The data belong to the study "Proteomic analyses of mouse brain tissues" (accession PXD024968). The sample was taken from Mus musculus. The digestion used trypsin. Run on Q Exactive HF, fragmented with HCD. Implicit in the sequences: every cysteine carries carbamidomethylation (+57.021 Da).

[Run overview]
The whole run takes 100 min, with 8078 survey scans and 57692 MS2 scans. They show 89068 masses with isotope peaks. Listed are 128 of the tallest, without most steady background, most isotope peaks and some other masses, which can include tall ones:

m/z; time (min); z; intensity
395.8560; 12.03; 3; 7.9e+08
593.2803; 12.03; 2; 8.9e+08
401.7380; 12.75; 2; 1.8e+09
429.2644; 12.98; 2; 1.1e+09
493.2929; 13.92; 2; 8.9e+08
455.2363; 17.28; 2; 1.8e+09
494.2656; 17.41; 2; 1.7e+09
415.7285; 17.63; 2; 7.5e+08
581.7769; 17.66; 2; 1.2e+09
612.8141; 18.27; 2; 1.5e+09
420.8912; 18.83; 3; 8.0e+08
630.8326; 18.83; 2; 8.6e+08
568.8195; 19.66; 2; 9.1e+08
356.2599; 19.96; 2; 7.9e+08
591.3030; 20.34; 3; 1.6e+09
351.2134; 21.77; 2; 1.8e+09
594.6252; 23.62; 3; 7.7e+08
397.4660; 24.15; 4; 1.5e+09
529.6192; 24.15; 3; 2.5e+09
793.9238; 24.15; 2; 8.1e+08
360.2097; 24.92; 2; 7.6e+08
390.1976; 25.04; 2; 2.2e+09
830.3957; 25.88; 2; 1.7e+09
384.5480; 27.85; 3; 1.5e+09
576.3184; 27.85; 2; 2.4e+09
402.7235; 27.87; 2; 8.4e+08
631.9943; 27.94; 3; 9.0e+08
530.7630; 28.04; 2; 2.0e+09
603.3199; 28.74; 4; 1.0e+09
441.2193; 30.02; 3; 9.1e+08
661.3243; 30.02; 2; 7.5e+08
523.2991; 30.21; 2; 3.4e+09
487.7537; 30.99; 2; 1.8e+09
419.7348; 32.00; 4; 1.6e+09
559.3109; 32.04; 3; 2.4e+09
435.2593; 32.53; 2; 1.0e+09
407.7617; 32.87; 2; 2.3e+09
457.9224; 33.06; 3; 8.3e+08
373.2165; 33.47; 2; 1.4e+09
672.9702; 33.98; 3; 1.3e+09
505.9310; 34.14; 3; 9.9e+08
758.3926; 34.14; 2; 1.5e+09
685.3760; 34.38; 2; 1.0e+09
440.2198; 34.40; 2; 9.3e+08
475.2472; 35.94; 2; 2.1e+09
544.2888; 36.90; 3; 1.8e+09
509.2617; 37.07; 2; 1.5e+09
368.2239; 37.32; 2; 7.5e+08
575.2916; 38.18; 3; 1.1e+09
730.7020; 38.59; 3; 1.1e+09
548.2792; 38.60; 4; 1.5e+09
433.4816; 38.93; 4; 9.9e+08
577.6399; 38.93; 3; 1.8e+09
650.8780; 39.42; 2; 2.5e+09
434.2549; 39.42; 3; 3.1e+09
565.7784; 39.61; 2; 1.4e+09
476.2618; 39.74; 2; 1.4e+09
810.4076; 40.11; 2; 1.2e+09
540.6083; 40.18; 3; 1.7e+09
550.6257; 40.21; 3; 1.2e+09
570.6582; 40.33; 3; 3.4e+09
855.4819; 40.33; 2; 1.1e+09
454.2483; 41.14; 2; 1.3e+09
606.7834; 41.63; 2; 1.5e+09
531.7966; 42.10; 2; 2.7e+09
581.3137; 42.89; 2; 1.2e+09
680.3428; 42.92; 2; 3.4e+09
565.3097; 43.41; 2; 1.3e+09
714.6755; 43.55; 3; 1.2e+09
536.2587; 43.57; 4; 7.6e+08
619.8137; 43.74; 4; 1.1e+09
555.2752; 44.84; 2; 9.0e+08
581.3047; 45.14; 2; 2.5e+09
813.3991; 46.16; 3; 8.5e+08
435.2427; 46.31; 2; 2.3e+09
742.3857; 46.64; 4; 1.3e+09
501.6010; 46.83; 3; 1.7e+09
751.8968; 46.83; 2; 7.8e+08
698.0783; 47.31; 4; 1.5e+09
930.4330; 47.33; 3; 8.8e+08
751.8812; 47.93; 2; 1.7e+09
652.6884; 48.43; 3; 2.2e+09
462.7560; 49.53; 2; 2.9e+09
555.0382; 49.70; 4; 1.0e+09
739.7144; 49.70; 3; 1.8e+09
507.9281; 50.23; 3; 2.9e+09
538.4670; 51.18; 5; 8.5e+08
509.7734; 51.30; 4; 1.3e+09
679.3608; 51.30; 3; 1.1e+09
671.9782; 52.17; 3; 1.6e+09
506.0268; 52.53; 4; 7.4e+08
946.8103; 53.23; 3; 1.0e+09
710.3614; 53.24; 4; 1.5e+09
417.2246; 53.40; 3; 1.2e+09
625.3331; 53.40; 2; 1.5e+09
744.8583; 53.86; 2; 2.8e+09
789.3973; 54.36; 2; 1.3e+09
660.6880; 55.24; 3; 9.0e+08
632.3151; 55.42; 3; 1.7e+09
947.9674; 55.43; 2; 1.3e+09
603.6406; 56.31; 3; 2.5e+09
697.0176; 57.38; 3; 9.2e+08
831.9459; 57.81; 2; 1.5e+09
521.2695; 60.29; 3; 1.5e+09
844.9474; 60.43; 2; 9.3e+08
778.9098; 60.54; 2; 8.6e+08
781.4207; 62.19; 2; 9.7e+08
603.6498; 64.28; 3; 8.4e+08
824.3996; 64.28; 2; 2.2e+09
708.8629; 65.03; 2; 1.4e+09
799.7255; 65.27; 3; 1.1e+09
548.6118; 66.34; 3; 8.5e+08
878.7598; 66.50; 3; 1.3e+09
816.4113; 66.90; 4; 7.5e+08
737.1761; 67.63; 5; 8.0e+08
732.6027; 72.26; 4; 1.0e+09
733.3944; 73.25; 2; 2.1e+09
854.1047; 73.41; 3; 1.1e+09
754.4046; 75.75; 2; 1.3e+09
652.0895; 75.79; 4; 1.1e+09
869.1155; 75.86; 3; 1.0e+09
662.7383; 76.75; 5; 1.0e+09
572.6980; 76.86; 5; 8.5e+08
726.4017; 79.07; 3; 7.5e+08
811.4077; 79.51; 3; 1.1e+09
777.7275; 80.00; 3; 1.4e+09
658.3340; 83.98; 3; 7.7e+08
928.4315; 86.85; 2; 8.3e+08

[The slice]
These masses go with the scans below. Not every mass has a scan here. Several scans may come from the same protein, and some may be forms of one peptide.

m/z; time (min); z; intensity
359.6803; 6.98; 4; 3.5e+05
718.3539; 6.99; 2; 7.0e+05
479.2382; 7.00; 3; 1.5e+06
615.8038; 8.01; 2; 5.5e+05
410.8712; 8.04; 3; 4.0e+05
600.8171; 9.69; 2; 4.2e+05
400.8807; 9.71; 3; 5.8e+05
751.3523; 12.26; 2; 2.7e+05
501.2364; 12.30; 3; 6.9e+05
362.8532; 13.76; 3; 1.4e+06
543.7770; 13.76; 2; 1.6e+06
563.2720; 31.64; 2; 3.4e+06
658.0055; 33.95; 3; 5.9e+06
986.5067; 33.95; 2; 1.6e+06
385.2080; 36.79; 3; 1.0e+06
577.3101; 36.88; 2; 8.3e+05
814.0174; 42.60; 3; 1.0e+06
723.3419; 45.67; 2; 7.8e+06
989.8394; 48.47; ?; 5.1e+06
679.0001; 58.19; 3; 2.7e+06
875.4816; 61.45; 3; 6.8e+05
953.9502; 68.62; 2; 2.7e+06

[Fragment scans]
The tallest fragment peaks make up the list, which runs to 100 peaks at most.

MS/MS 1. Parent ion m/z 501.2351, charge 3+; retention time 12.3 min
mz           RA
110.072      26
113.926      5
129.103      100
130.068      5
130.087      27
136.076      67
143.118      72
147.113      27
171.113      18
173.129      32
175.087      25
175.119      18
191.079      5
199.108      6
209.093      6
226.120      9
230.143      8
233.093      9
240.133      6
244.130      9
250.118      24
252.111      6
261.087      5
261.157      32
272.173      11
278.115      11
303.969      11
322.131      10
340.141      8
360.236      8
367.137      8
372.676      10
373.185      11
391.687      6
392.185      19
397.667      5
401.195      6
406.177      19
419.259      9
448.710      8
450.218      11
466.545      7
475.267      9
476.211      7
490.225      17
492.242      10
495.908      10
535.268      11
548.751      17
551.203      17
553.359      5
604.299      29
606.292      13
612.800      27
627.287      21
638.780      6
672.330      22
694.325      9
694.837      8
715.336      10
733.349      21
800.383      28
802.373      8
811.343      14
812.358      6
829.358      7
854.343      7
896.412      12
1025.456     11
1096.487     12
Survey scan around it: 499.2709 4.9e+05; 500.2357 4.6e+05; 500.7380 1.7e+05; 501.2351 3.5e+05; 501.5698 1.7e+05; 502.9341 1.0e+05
Best match: NYKAEYEEDRGK
Posterior probability: 0.99
From: Nebulin (Neb, A0A571BF58)
Fragment matches: 129.103 is y1-H2O | 136.076 is Imm-Y | 604.299 is y5 | 612.800 is y10²⁺ | 147.113 is y1 | 130.087 is y1-NH3 | 250.118 is a2 | 733.349 is y6 | 548.751 is y9²⁺ | 551.203 is int EYEE | 606.292 is b5 | 1096.487 is y9 | 896.412 is y7 | 1025.456 is y8 | 278.115 is b2 | 715.336 is y6-H2O | 475.267 is y4 | 694.325 is y11²⁺ | 360.236 is y3 | 448.710 is y7²⁺ | 261.087 is b2-NH3

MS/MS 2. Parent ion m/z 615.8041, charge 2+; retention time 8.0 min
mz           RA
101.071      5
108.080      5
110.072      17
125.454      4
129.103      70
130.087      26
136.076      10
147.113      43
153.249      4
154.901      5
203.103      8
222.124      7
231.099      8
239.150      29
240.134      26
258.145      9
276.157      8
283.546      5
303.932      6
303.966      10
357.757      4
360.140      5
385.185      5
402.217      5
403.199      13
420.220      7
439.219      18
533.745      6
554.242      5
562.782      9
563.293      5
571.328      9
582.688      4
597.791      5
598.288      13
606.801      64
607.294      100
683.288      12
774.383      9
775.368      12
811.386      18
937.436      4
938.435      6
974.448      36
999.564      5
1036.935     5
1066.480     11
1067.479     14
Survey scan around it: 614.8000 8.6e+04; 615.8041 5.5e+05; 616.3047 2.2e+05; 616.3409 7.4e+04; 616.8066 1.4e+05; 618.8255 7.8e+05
Best match: QKYKEDYEK
Posterior probability: 0.99
From: Nebulin (Neb, A0A571BF58)
Fragment matches: 607.294 is p-NH3²⁺ | 129.103 is y1-H2O | 606.801 is p-H2O²⁺ | 147.113 is y1 | 974.448 is y7 | 239.150 is b2-H2O | 240.134 is b2-NH3 | 130.087 is y1-NH3 | 439.219 is y3 | 811.386 is y6 | 1067.479 is b8-NH3 | 403.199 is b3-NH3 | 683.288 is y5 | 775.368 is b6-NH3 | 1066.480 is b8-H2O | 136.076 is Imm-Y | 258.145 is y2-H2O | 774.383 is b6-H2O | 276.157 is y2 | 420.220 is b3 | 938.435 is b7-NH3 | 533.745 is b8-H2O²⁺ | 554.242 is y4 | 402.217 is b3-H2O | 101.071 is a1 | 937.436 is b7-H2O

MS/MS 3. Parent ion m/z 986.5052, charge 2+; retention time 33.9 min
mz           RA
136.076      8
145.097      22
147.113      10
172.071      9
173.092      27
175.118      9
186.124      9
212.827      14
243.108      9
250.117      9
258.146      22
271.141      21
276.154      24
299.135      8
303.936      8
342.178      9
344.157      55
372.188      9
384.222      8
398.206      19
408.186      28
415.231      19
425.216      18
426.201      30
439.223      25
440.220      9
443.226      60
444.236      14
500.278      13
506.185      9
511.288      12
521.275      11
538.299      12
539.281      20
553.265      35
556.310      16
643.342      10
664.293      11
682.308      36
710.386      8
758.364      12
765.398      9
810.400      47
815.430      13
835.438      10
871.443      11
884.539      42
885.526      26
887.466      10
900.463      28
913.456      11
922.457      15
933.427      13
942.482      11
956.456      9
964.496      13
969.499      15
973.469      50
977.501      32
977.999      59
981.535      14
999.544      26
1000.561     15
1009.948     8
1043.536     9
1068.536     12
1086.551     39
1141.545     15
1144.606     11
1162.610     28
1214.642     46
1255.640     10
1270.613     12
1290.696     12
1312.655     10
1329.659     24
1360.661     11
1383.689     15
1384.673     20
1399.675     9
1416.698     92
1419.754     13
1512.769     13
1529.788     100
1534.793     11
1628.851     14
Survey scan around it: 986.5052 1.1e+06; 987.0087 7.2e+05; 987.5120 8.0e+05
Best match: TAGNVLSDKLYKENYEK
Posterior probability: 0.99
From: Nebulin (Neb, A0A571BF58)
Fragment matches: 1529.788 is y12 | 1416.698 is y11 | 443.226 is b5 | 977.999 is p-NH3²⁺ | 344.157 is b4 | 973.469 is y7 | 810.400 is y6 | 1214.642 is y9 | 1086.551 is y8 | 682.308 is y5 | 553.265 is y4 | 977.501 is p-H2O²⁺ | 426.201 is b5-NH3 | 1162.610 is b11 | 900.463 is y15²⁺ | 173.092 is b2 | 999.544 is b10 | 439.223 is y3 | 1329.659 is y10 | 276.154 is y2 | 258.146 is y2-H2O | 145.097 is a2 | 271.141 is int GNV | 539.281 is b6-NH3 | 415.231 is a5 | 425.216 is b5-H2O | 556.310 is b6 | 1628.851 is y13 | 981.535 is b10-H2O | 1512.769 is y12-NH3 | 500.278 is b10²⁺ | 1419.754 is b13 | 1290.696 is b12 | 538.299 is b6-H2O | 758.364 is b8 | 1068.536 is y8-H2O | 913.456 is b16²⁺ | 1144.606 is b11-H2O | 664.293 is y5-H2O | 1312.655 is y10-NH3 | 147.113 is y1 | 643.342 is b7 | 765.398 is y12²⁺ | 1399.675 is y11-NH3 | 372.188 is int KEN | 243.108 is int AGN | 342.178 is int AGNV | 172.071 is int GN | 136.076 is Imm-Y | 710.386 is b13²⁺ | 384.222 is int GNVL

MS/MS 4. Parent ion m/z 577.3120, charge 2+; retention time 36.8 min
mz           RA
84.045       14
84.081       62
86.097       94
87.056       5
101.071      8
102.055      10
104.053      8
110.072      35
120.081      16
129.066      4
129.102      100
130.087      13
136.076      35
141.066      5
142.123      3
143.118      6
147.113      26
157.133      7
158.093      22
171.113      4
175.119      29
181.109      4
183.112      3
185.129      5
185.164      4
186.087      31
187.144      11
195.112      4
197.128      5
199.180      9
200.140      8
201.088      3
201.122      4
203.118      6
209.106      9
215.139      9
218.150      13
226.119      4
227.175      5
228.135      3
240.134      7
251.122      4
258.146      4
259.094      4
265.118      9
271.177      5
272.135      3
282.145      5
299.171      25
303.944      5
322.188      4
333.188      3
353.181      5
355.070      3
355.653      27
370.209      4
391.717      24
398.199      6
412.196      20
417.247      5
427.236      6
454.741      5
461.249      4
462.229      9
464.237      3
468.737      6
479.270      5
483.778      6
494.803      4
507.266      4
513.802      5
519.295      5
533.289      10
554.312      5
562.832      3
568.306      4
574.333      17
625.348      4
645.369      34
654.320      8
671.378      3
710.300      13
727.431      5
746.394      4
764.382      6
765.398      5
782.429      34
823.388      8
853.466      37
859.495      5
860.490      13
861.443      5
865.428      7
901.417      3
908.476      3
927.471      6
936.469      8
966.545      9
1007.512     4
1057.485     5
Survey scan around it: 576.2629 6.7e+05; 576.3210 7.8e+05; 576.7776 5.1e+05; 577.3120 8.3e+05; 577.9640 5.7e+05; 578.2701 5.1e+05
Best match: RDWHDLIAK
Posterior probability: 0.95
From: Nebulin (Neb, A0A571BF58)
Fragment matches: 129.102 is y1-H2O | 86.097 is Imm-L/I | 84.081 is Imm-K-NH3 | 110.072 is Imm-H | 355.653 is b5²⁺ | 147.113 is y1 | 412.196 is b6²⁺ | 710.300 is b5 | 218.150 is y2 | 130.087 is y1-NH3 | 200.140 is y2-H2O | 823.388 is b6 | 936.469 is b7 | 468.737 is b7²⁺ | 568.306 is p-H2O²⁺ | 201.122 is y2-NH3 | 1007.512 is b8 | 908.476 is a7 | 272.135 is b2

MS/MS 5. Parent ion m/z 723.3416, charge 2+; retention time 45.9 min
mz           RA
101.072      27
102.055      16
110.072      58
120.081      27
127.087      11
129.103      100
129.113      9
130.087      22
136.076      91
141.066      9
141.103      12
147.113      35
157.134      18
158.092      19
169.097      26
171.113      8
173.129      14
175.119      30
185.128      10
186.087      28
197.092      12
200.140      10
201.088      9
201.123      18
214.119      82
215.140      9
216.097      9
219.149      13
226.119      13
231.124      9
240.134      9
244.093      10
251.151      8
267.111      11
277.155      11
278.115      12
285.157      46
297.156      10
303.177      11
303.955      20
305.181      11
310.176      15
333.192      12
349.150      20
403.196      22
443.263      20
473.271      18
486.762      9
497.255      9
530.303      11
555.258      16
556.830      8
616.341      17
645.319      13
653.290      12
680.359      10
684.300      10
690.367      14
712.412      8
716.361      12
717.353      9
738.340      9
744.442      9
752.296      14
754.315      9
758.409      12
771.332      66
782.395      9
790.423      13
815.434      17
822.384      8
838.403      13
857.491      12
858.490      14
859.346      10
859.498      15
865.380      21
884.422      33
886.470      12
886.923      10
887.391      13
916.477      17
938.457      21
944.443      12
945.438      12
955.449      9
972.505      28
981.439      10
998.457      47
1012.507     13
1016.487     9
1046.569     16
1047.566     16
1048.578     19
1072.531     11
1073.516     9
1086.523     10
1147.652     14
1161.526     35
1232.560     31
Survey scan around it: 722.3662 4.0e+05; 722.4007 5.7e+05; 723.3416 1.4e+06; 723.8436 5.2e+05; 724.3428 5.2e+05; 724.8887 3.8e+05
Best match: VNAYNISENMYK
Posterior probability: 0.99
From: Nebulin (Neb, A0A571BF58)
Fragment matches: 129.103 is y1-H2O | 136.076 is Imm-Y | 214.119 is b2 | 771.332 is y6 | 998.457 is y8 | 285.157 is b3 | 147.113 is y1 | 1161.526 is y9 | 884.422 is y7 | 1232.560 is y10 | 130.087 is y1-NH3 | 349.150 is int NAY | 555.258 is y4 | 102.055 is Imm-E | 310.176 is y2 | 197.092 is b2-NH3 | 981.439 is y8-NH3 | 684.300 is y5 | 754.315 is y6-NH3

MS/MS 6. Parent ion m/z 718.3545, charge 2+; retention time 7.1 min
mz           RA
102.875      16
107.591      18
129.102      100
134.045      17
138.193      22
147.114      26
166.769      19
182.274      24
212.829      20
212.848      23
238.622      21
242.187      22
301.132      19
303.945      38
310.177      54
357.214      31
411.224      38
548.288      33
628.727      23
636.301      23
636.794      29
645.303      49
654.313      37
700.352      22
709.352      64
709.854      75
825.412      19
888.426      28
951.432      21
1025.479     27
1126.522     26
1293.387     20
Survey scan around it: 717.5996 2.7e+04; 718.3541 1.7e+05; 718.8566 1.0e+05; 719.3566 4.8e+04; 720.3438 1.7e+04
Best match: KLDQCKDHTYK
Posterior probability: 0.99
From: Nebulin (Neb, A0A571BF58)
Fragment matches: 129.102 is y1-H2O | 709.854 is p-NH3²⁺ | 709.352 is p-H2O²⁺ | 310.177 is y2 | 645.303 is b5 | 411.224 is y3 | 654.313 is y10²⁺ | 548.288 is y4 | 357.214 is b3 | 636.794 is b10-NH3²⁺ | 888.426 is b7 | 1025.479 is b8 | 147.114 is y1 | 1126.522 is b9 | 636.301 is b10-H2O²⁺ | 242.187 is b2 | 951.432 is y7

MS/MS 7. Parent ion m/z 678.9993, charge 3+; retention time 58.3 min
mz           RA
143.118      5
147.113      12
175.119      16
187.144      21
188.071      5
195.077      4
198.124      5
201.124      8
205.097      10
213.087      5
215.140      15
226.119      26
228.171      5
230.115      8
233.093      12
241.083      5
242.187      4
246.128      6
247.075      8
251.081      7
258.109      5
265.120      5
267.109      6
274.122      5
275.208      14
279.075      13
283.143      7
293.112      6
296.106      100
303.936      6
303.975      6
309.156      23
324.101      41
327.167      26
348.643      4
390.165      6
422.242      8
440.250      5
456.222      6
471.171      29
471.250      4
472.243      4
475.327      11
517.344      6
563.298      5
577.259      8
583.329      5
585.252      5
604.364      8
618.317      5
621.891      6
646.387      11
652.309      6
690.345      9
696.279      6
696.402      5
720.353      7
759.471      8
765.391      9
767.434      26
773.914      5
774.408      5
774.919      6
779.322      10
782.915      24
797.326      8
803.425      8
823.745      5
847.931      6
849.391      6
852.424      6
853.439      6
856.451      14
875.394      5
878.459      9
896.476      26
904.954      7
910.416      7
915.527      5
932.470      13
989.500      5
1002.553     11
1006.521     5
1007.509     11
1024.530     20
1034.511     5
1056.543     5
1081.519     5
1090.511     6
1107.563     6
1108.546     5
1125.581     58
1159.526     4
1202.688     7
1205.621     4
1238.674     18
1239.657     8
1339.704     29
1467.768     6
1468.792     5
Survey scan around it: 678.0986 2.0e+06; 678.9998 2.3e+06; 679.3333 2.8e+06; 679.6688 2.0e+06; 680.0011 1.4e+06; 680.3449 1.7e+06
Best match: CYFPQTITQEYESIKK
Posterior probability: 0.99
From: Nebulin (Neb, A0A571BF58)
Fragment matches: 296.106 is a2 | 1125.581 is y9 | 324.101 is b2 | 1339.704 is y11 | 471.171 is b3 | 226.119 is int PQ | 896.476 is y7 | 767.434 is y6 | 327.167 is int PQT | 782.915 is y13²⁺ | 309.156 is int PQT-H2O | 187.144 is int TI-CO | 1024.530 is y8 | 1238.674 is y10 | 215.140 is int TI | 275.208 is y2 | 856.451 is y14²⁺ | 147.113 is y1 | 475.327 is y4 | 1007.509 is y8-NH3 | 779.322 is b6-H2O | 878.459 is y7-H2O | 230.115 is int QT | 604.364 is y5 | 201.124 is int SI | 797.326 is b6 | 910.416 is b7 | 1467.768 is y12 | 293.112 is int EY | 847.931 is y14-NH3²⁺ | 696.279 is b5 | 1107.563 is y9-H2O | 198.124 is int PQ-CO | 774.408 is y13-NH3²⁺ | 1108.546 is y9-NH3 | 1006.521 is y8-H2O | 773.914 is y13-H2O²⁺ | 258.109 is int QE | 440.250 is int PQTI | 265.120 is int EY-CO | 563.298 is y9²⁺ | 242.187 is int IK | 472.243 is int ITQE

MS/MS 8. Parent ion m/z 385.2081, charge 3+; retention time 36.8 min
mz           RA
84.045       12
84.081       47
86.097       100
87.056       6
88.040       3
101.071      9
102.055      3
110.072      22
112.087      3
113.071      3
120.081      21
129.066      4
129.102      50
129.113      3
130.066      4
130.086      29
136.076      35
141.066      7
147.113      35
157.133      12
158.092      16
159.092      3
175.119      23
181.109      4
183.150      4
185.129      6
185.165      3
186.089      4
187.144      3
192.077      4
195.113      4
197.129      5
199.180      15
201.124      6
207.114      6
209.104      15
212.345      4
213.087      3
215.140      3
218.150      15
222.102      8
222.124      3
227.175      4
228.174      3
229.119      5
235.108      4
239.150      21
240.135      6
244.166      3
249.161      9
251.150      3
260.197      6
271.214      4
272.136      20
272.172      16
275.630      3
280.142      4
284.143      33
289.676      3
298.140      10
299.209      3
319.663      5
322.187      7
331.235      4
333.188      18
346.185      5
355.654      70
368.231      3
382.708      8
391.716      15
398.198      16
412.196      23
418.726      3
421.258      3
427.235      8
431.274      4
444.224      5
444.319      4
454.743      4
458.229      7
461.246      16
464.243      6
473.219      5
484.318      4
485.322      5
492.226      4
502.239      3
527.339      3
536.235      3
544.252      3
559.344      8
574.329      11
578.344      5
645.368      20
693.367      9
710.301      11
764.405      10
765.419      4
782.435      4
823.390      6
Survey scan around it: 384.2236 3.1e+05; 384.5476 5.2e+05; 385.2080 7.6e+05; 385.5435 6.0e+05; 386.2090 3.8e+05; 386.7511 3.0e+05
The same neutral mass as scan 4, in a different charge state and at about the same time. Recurring here: that scan's b2, b5, b5²⁺, b6, b6²⁺, y1 and y2.
Best match: RDWHDLIAK
Posterior probability: 0.99
From: Nebulin (Neb, A0A571BF58)
Fragment matches: 86.097 is Imm-L/I | 355.654 is b5²⁺ | 129.102 is y1-H2O | 84.081 is Imm-K-NH3 | 147.113 is y1 | 130.086 is y1-NH3 | 412.196 is b6²⁺ | 110.072 is Imm-H | 272.136 is b2 | 218.150 is y2 | 710.301 is b5 | 298.140 is b4²⁺ | 559.344 is y5 | 201.124 is y2-NH3 | 823.390 is b6 | 444.319 is y4 | 331.235 is y3 | 88.040 is Imm-D | 112.087 is Imm-R-NH3 | 159.092 is Imm-W | 129.113 is a1
Probably mixed in: NALAHALQSAR (3+), giving 175.119 is y1 | 186.089 is b2 | 333.188 is y3 | 461.246 is y4 | 574.329 is y5 | 645.368 is y6

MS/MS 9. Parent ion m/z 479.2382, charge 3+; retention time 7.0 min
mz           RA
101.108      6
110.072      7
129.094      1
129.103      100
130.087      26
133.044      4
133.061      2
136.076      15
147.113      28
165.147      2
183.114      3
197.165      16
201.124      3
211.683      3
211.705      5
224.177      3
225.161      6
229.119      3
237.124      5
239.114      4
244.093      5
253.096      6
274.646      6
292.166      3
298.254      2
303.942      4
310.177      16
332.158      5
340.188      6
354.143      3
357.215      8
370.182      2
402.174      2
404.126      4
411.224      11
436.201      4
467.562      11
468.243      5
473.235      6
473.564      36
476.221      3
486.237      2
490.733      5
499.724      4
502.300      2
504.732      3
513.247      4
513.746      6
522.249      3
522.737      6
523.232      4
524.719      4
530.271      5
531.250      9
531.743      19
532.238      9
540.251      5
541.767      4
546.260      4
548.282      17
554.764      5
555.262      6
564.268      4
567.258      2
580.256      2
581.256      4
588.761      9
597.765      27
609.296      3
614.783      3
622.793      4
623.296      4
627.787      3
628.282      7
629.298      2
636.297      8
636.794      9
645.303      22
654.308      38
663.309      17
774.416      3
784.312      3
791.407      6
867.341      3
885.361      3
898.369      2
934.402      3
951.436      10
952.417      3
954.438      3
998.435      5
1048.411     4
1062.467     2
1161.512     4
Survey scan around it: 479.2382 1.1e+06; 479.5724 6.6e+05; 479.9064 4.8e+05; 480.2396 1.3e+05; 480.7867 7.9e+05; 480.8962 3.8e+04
Same neutral mass as scan 6, at another charge and at about the same time. Recurring here: that scan's b3, b5, y1, y2, y3, y4, y7 and y10²⁺.
Best match: KLDQCKDHTYK
Posterior probability: 0.99
From: Nebulin (Neb, A0A571BF58)
Fragment matches: 129.103 is y1-H2O | 654.308 is y10²⁺ | 473.564 is p-NH3³⁺ | 147.113 is y1 | 597.765 is y9²⁺ | 130.087 is y1-NH3 | 645.303 is b5 | 531.743 is y8-NH3²⁺ | 663.309 is y5 | 548.282 is y4 | 310.177 is y2 | 136.076 is Imm-Y | 411.224 is y3 | 951.436 is y7 | 531.250 is y4-NH3 | 588.761 is y9-H2O²⁺ | 636.794 is b10-NH3²⁺ | 636.297 is b10-H2O²⁺ | 357.215 is b3 | 110.072 is Imm-H | 628.282 is b5-NH3 | 340.188 is b3-NH3 | 473.235 is p-H2O³⁺ | 101.108 is a1 | 225.161 is b2-NH3 | 555.262 is b9-NH3²⁺ | 274.646 is y4²⁺ | 791.407 is y6 | 253.096 is int DH | 540.251 is y8²⁺ | 244.093 is int DQ | 554.764 is b9-H2O²⁺ | 332.158 is y5²⁺ | 530.271 is y4-H2O | 468.243 is b4-NH3 | 436.201 is b7-NH3²⁺ | 239.114 is int HT | 513.247 is b8²⁺ | 404.126 is int DQC | 133.044 is Imm-C(cam) | 354.143 is int DHT | 292.166 is y2-H2O | 201.124 is int LD-CO | 504.732 is b8-NH3²⁺ | 229.119 is int LD | 476.221 is y7²⁺ | 934.402 is y7-NH3 | 224.177 is b2-H2O | 1062.467 is y8-NH3

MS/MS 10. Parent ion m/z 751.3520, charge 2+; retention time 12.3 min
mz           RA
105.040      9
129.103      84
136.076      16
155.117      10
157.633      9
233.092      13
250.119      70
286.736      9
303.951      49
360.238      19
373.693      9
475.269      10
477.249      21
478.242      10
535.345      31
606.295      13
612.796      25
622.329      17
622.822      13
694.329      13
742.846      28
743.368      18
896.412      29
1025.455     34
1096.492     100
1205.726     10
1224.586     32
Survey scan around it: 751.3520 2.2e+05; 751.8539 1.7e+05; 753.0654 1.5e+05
The same neutral mass as scan 1, at another charge and at about the same time. Shared peaks include that scan's b5, y3, y7, y8, y9, y10²⁺ and y11²⁺.
Best match: NYKAEYEEDRGK
Posterior probability: 0.99
From: Nebulin (Neb, A0A571BF58)
Fragment matches: 1096.492 is y9 | 129.103 is y1-H2O | 250.119 is a2 | 1025.455 is y8 | 1224.586 is y10 | 896.412 is y7 | 612.796 is y10²⁺ | 477.249 is b4 | 360.238 is y3 | 136.076 is Imm-Y | 606.295 is b5 | 694.329 is y11²⁺

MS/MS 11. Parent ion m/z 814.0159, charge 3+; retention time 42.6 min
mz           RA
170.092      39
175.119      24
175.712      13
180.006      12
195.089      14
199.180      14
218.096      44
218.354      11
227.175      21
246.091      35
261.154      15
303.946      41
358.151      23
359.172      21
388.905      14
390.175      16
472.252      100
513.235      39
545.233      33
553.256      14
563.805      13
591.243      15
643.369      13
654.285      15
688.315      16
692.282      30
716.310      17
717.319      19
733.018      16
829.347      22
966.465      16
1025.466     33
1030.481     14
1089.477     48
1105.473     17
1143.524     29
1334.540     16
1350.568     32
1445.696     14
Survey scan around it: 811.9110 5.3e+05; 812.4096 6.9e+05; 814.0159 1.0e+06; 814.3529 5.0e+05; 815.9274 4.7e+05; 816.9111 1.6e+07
Best match: NMLGHYVGSFEDPYHTHCM[Oxidation]K selected as M+1
Posterior probability: 0.85
Also possible: another sequence or form 0.15
From: Nebulin (Neb, A0A571BF58)
Fragment matches: 1089.477 is y8 | 218.096 is a2 | 513.235 is y8-CH4SO²⁺ | 246.091 is b2 | 545.233 is y8²⁺ | 1025.466 is y8-CH4SO | 1350.568 is b12 | 692.282 is y5 | 358.151 is int GHY | 829.347 is y6 | 359.172 is b3 | 717.319 is b6 isotope | 716.310 is b6 | 591.243 is y4 | 553.256 is b5

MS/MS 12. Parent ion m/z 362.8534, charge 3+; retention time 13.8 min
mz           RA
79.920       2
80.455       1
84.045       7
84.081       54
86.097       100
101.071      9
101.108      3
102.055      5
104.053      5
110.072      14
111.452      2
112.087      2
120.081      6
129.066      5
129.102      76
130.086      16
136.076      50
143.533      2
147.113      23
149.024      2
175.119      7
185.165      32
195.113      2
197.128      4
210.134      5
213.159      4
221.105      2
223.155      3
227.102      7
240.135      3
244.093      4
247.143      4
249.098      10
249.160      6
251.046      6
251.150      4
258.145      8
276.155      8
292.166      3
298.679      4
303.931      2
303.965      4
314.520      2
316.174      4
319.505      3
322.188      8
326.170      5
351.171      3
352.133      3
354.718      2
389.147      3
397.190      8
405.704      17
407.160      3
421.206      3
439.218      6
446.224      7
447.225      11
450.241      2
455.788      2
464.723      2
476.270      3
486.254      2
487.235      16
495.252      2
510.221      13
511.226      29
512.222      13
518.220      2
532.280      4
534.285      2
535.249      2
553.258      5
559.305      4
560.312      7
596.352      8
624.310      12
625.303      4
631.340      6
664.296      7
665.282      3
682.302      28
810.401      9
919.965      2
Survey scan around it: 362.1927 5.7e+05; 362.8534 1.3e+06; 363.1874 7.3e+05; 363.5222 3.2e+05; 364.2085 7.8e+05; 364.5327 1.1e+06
Relative to scan 3, this peptide measures about 885.46 Da lighter. The peaks in common include that scan's y1, y2, y3, y4, y5 and y6. Moved by the same mass: that scan's b13 to 534.285 (b4 here).
Best match: LYKENYEK
Posterior probability: 0.99
From: Nebulin (Neb, A0A571BF58)
Fragment matches: 86.097 is Imm-L/I | 129.102 is y1-H2O | 84.081 is Imm-K-NH3 | 136.076 is Imm-Y | 682.302 is y5 | 147.113 is y1 | 405.704 is y6²⁺ | 130.086 is y1-NH3 | 487.235 is y7²⁺ | 810.401 is y6 | 258.145 is y2-H2O | 276.155 is y2 | 664.296 is y5-H2O | 84.045 is Imm-E-H2O | 249.160 is a2 | 439.218 is y3 | 102.055 is Imm-E | 553.258 is y4 | 244.093 is int EN | 665.282 is y5-NH3 | 292.166 is int YK | 421.206 is y3-H2O | 101.108 is Imm-K | 535.249 is y4-H2O | 534.285 is b4

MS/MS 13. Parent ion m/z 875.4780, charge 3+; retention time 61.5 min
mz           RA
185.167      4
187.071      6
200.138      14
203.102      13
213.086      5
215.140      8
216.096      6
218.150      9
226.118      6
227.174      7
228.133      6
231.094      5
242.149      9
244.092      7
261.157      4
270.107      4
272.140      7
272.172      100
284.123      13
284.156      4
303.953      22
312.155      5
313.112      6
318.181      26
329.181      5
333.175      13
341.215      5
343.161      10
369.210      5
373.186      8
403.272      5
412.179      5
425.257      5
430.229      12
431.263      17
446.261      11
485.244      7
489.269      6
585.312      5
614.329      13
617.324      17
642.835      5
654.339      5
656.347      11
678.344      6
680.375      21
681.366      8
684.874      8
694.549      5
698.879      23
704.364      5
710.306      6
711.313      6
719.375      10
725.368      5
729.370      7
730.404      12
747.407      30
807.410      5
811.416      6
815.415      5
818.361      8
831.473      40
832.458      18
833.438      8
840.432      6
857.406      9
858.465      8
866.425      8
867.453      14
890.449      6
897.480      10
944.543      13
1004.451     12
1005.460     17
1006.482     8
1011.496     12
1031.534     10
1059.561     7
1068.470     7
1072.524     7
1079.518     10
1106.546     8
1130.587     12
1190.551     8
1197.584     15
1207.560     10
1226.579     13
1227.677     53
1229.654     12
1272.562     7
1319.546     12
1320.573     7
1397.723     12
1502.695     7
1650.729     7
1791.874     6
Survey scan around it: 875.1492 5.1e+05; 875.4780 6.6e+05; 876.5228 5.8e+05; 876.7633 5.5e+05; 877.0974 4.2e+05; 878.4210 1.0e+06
Best match: AKGEEILHKYNLPADLPQFIQAK selected as M+1
Posterior probability: 0.65
Also possible: AKGEEILHKYN[Deamidated]LPADLPQFIQAK 0.10; another sequence or form 0.25
From: Nebulin (Neb, A0A571BF58), if the peptide is right
Fragment matches for the first candidate: 1227.677 is y11 | 831.473 is y7 | 747.407 is b13²⁺ | 698.879 is b12²⁺ | 200.138 is b2 | 614.329 is y11²⁺ | 944.543 is y8 | 218.150 is y2 | 840.432 is b15²⁺ | 329.181 is y3-NH3 | 585.312 is b10²⁺

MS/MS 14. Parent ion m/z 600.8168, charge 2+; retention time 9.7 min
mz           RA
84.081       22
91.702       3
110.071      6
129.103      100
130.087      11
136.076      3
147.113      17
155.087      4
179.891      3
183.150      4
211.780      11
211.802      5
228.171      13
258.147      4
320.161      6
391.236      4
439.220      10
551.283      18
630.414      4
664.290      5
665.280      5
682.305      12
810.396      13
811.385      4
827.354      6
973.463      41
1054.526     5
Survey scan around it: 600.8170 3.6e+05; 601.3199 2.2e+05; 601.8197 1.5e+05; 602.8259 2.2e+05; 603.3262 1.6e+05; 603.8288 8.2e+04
Best match: VKYKQDYEK
Posterior probability: 0.99
From: Nebulin (Neb, A0A571BF58)
Fragment matches: 129.103 is y1-H2O | 973.463 is y7 | 84.081 is Imm-K-NH3 | 551.283 is y8²⁺ | 147.113 is y1 | 810.396 is y6 | 228.171 is b2 | 682.305 is y5 | 130.087 is y1-NH3 | 439.220 is y3 | 665.280 is y5-NH3 | 1054.526 is b8 | 664.290 is y5-H2O | 258.147 is y2-H2O | 391.236 is b3 | 136.076 is Imm-Y

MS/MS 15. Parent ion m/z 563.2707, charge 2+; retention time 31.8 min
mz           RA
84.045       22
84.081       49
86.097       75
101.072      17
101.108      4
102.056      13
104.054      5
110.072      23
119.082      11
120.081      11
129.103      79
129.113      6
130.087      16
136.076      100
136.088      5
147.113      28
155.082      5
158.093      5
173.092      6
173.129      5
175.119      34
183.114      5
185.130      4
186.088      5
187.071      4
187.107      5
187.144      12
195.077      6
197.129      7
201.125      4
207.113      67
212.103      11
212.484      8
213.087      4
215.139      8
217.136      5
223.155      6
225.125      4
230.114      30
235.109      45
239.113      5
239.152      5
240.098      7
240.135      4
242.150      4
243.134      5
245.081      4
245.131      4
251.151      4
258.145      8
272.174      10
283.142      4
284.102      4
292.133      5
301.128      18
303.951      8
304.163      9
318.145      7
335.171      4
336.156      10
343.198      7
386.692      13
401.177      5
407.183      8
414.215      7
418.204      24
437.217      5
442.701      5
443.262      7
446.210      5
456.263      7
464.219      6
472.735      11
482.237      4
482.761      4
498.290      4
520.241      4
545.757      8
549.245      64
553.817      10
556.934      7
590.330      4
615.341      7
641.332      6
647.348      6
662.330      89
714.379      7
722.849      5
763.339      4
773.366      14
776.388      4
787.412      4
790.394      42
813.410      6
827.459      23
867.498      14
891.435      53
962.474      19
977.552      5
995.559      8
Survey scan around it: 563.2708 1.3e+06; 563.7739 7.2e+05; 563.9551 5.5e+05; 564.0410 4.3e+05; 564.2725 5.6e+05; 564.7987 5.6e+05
Best match: YATQLMNER
Posterior probability: 0.99
From: a variant or close relative of Nebulin (Neb, A0A571BF58)
Fragment matches: 136.076 is Imm-Y | 662.330 is y5 | 86.097 is Imm-L/I | 207.113 is a2 | 549.245 is y4 | 891.435 is y7 | 235.109 is b2 | 790.394 is y6 | 175.119 is y1 | 230.114 is int TQ | 418.204 is y3 | 84.045 is Imm-E-H2O | 962.474 is y8 | 101.072 is Imm-Q | 773.366 is y6-NH3 | 386.692 is y6-H2O²⁺ | 102.056 is Imm-E | 212.103 is int TQ-H2O | 472.735 is y8-H2O²⁺ | 336.156 is b3 | 304.163 is y2 | 318.145 is b3-H2O | 343.198 is int TQL | 464.219 is b4 | 173.092 is int AT | 129.113 is Imm-R | 155.082 is int AT-H2O | 437.217 is y7-H2O²⁺ | 104.054 is Imm-M | 158.093 is y1-NH3 | 446.210 is b4-H2O | 401.177 is y3-NH3 | 217.136 is int LM-CO | 245.131 is int LM | 242.150 is int QL

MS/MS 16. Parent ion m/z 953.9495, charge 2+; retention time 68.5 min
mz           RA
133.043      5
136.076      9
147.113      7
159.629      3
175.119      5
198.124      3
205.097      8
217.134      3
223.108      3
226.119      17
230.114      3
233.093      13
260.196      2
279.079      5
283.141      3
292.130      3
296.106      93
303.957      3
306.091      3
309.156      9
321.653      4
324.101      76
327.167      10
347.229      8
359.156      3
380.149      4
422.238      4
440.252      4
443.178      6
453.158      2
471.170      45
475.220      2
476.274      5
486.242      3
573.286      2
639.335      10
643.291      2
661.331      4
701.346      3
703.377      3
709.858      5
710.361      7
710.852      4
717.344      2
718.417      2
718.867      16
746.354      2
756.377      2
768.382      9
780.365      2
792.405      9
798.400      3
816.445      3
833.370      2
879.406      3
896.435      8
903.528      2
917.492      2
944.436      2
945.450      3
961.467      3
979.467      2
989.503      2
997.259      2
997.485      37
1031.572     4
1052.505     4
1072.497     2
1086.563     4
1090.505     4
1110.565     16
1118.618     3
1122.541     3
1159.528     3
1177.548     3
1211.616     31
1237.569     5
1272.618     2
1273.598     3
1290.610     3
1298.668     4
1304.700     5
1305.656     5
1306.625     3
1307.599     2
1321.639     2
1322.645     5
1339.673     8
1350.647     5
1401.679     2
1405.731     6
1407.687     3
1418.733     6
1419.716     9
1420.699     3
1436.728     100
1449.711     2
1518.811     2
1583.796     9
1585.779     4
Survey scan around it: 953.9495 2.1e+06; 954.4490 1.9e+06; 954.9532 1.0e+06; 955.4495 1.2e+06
Compared with scan 7, this peptide measures about 128.09 Da lighter. Shared peaks include that scan's b2, b3 and y1. Shifted by that mass: that scan's y4 to 347.229 (y3 here), y5 to 476.274 (y4 here), y6 to 639.335 (y5 here), y7 to 768.382 (y6 here), y8 to 896.435 (y7 here).
Best match: CYFPQTITQEYESIK
Posterior probability: 0.99
From: Nebulin (Neb, A0A571BF58)
Fragment matches: 1436.728 is y12 | 296.106 is a2 | 324.101 is b2 | 471.170 is b3 | 997.485 is y8 | 1211.616 is y10 | 226.119 is int PQ | 718.867 is y12²⁺ | 1110.565 is y9 | 327.167 is int PQT | 639.335 is y5 | 1583.796 is y13 | 136.076 is Imm-Y | 792.405 is y13²⁺ | 309.156 is int PQT-H2O | 768.382 is y6 | 896.435 is y7 | 347.229 is y3 | 1339.673 is y11 | 147.113 is y1 | 710.361 is y12-NH3²⁺ | 443.178 is a3 | 709.858 is y12-H2O²⁺ | 1322.645 is y11-NH3 | 476.274 is y4 | 133.043 is a1 | 661.331 is y11-H2O²⁺ | 440.252 is int PQTI | 230.114 is int QT | 198.124 is int PQ-CO | 306.091 is b2-H2O | 879.406 is y7-NH3 | 359.156 is int TQE | 260.196 is y2 | 979.467 is y8-H2O | 453.158 is b3-H2O

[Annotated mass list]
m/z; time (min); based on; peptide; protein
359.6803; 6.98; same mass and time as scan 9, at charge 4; KLDQCKDHTYK; Neb
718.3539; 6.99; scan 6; KLDQCKDHTYK; Neb
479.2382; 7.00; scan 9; KLDQCKDHTYK; Neb
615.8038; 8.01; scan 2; QKYKEDYEK; Neb
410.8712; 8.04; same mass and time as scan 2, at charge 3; QKYKEDYEK; Neb
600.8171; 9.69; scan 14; VKYKQDYEK; Neb
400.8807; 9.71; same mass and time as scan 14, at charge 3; VKYKQDYEK; Neb
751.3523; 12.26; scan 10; NYKAEYEEDRGK; Neb
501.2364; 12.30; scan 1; NYKAEYEEDRGK; Neb
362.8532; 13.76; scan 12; LYKENYEK; Neb
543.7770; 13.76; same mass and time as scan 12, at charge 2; LYKENYEK; Neb
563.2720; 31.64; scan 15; YATQLMNER; a variant or close relative of Neb
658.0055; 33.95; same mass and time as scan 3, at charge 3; TAGNVLSDKLYKENYEK; Neb
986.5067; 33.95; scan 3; TAGNVLSDKLYKENYEK; Neb
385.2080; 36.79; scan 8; RDWHDLIAK; Neb
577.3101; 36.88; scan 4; RDWHDLIAK; Neb
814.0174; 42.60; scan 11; NMLGHYVGSFEDPYHTHCM[Oxidation]K selected as M+1; Neb
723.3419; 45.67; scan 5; VNAYNISENMYK; Neb
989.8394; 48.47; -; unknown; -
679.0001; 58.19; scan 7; CYFPQTITQEYESIKK; Neb
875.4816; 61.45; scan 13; AKGEEILHKYNLPADLPQFIQAK selected as M+1 (uncertain); Neb, if the peptide is right
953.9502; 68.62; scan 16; CYFPQTITQEYESIK; Neb

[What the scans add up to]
- Scans 1, 2, 3, 4, 5, 6, 7, 8, 9, 10, 11, 12, 14, 15 and 16: 12 peptides of Nebulin (Neb, A0A571BF58) or of its close relatives. Scan 13 may belong here too.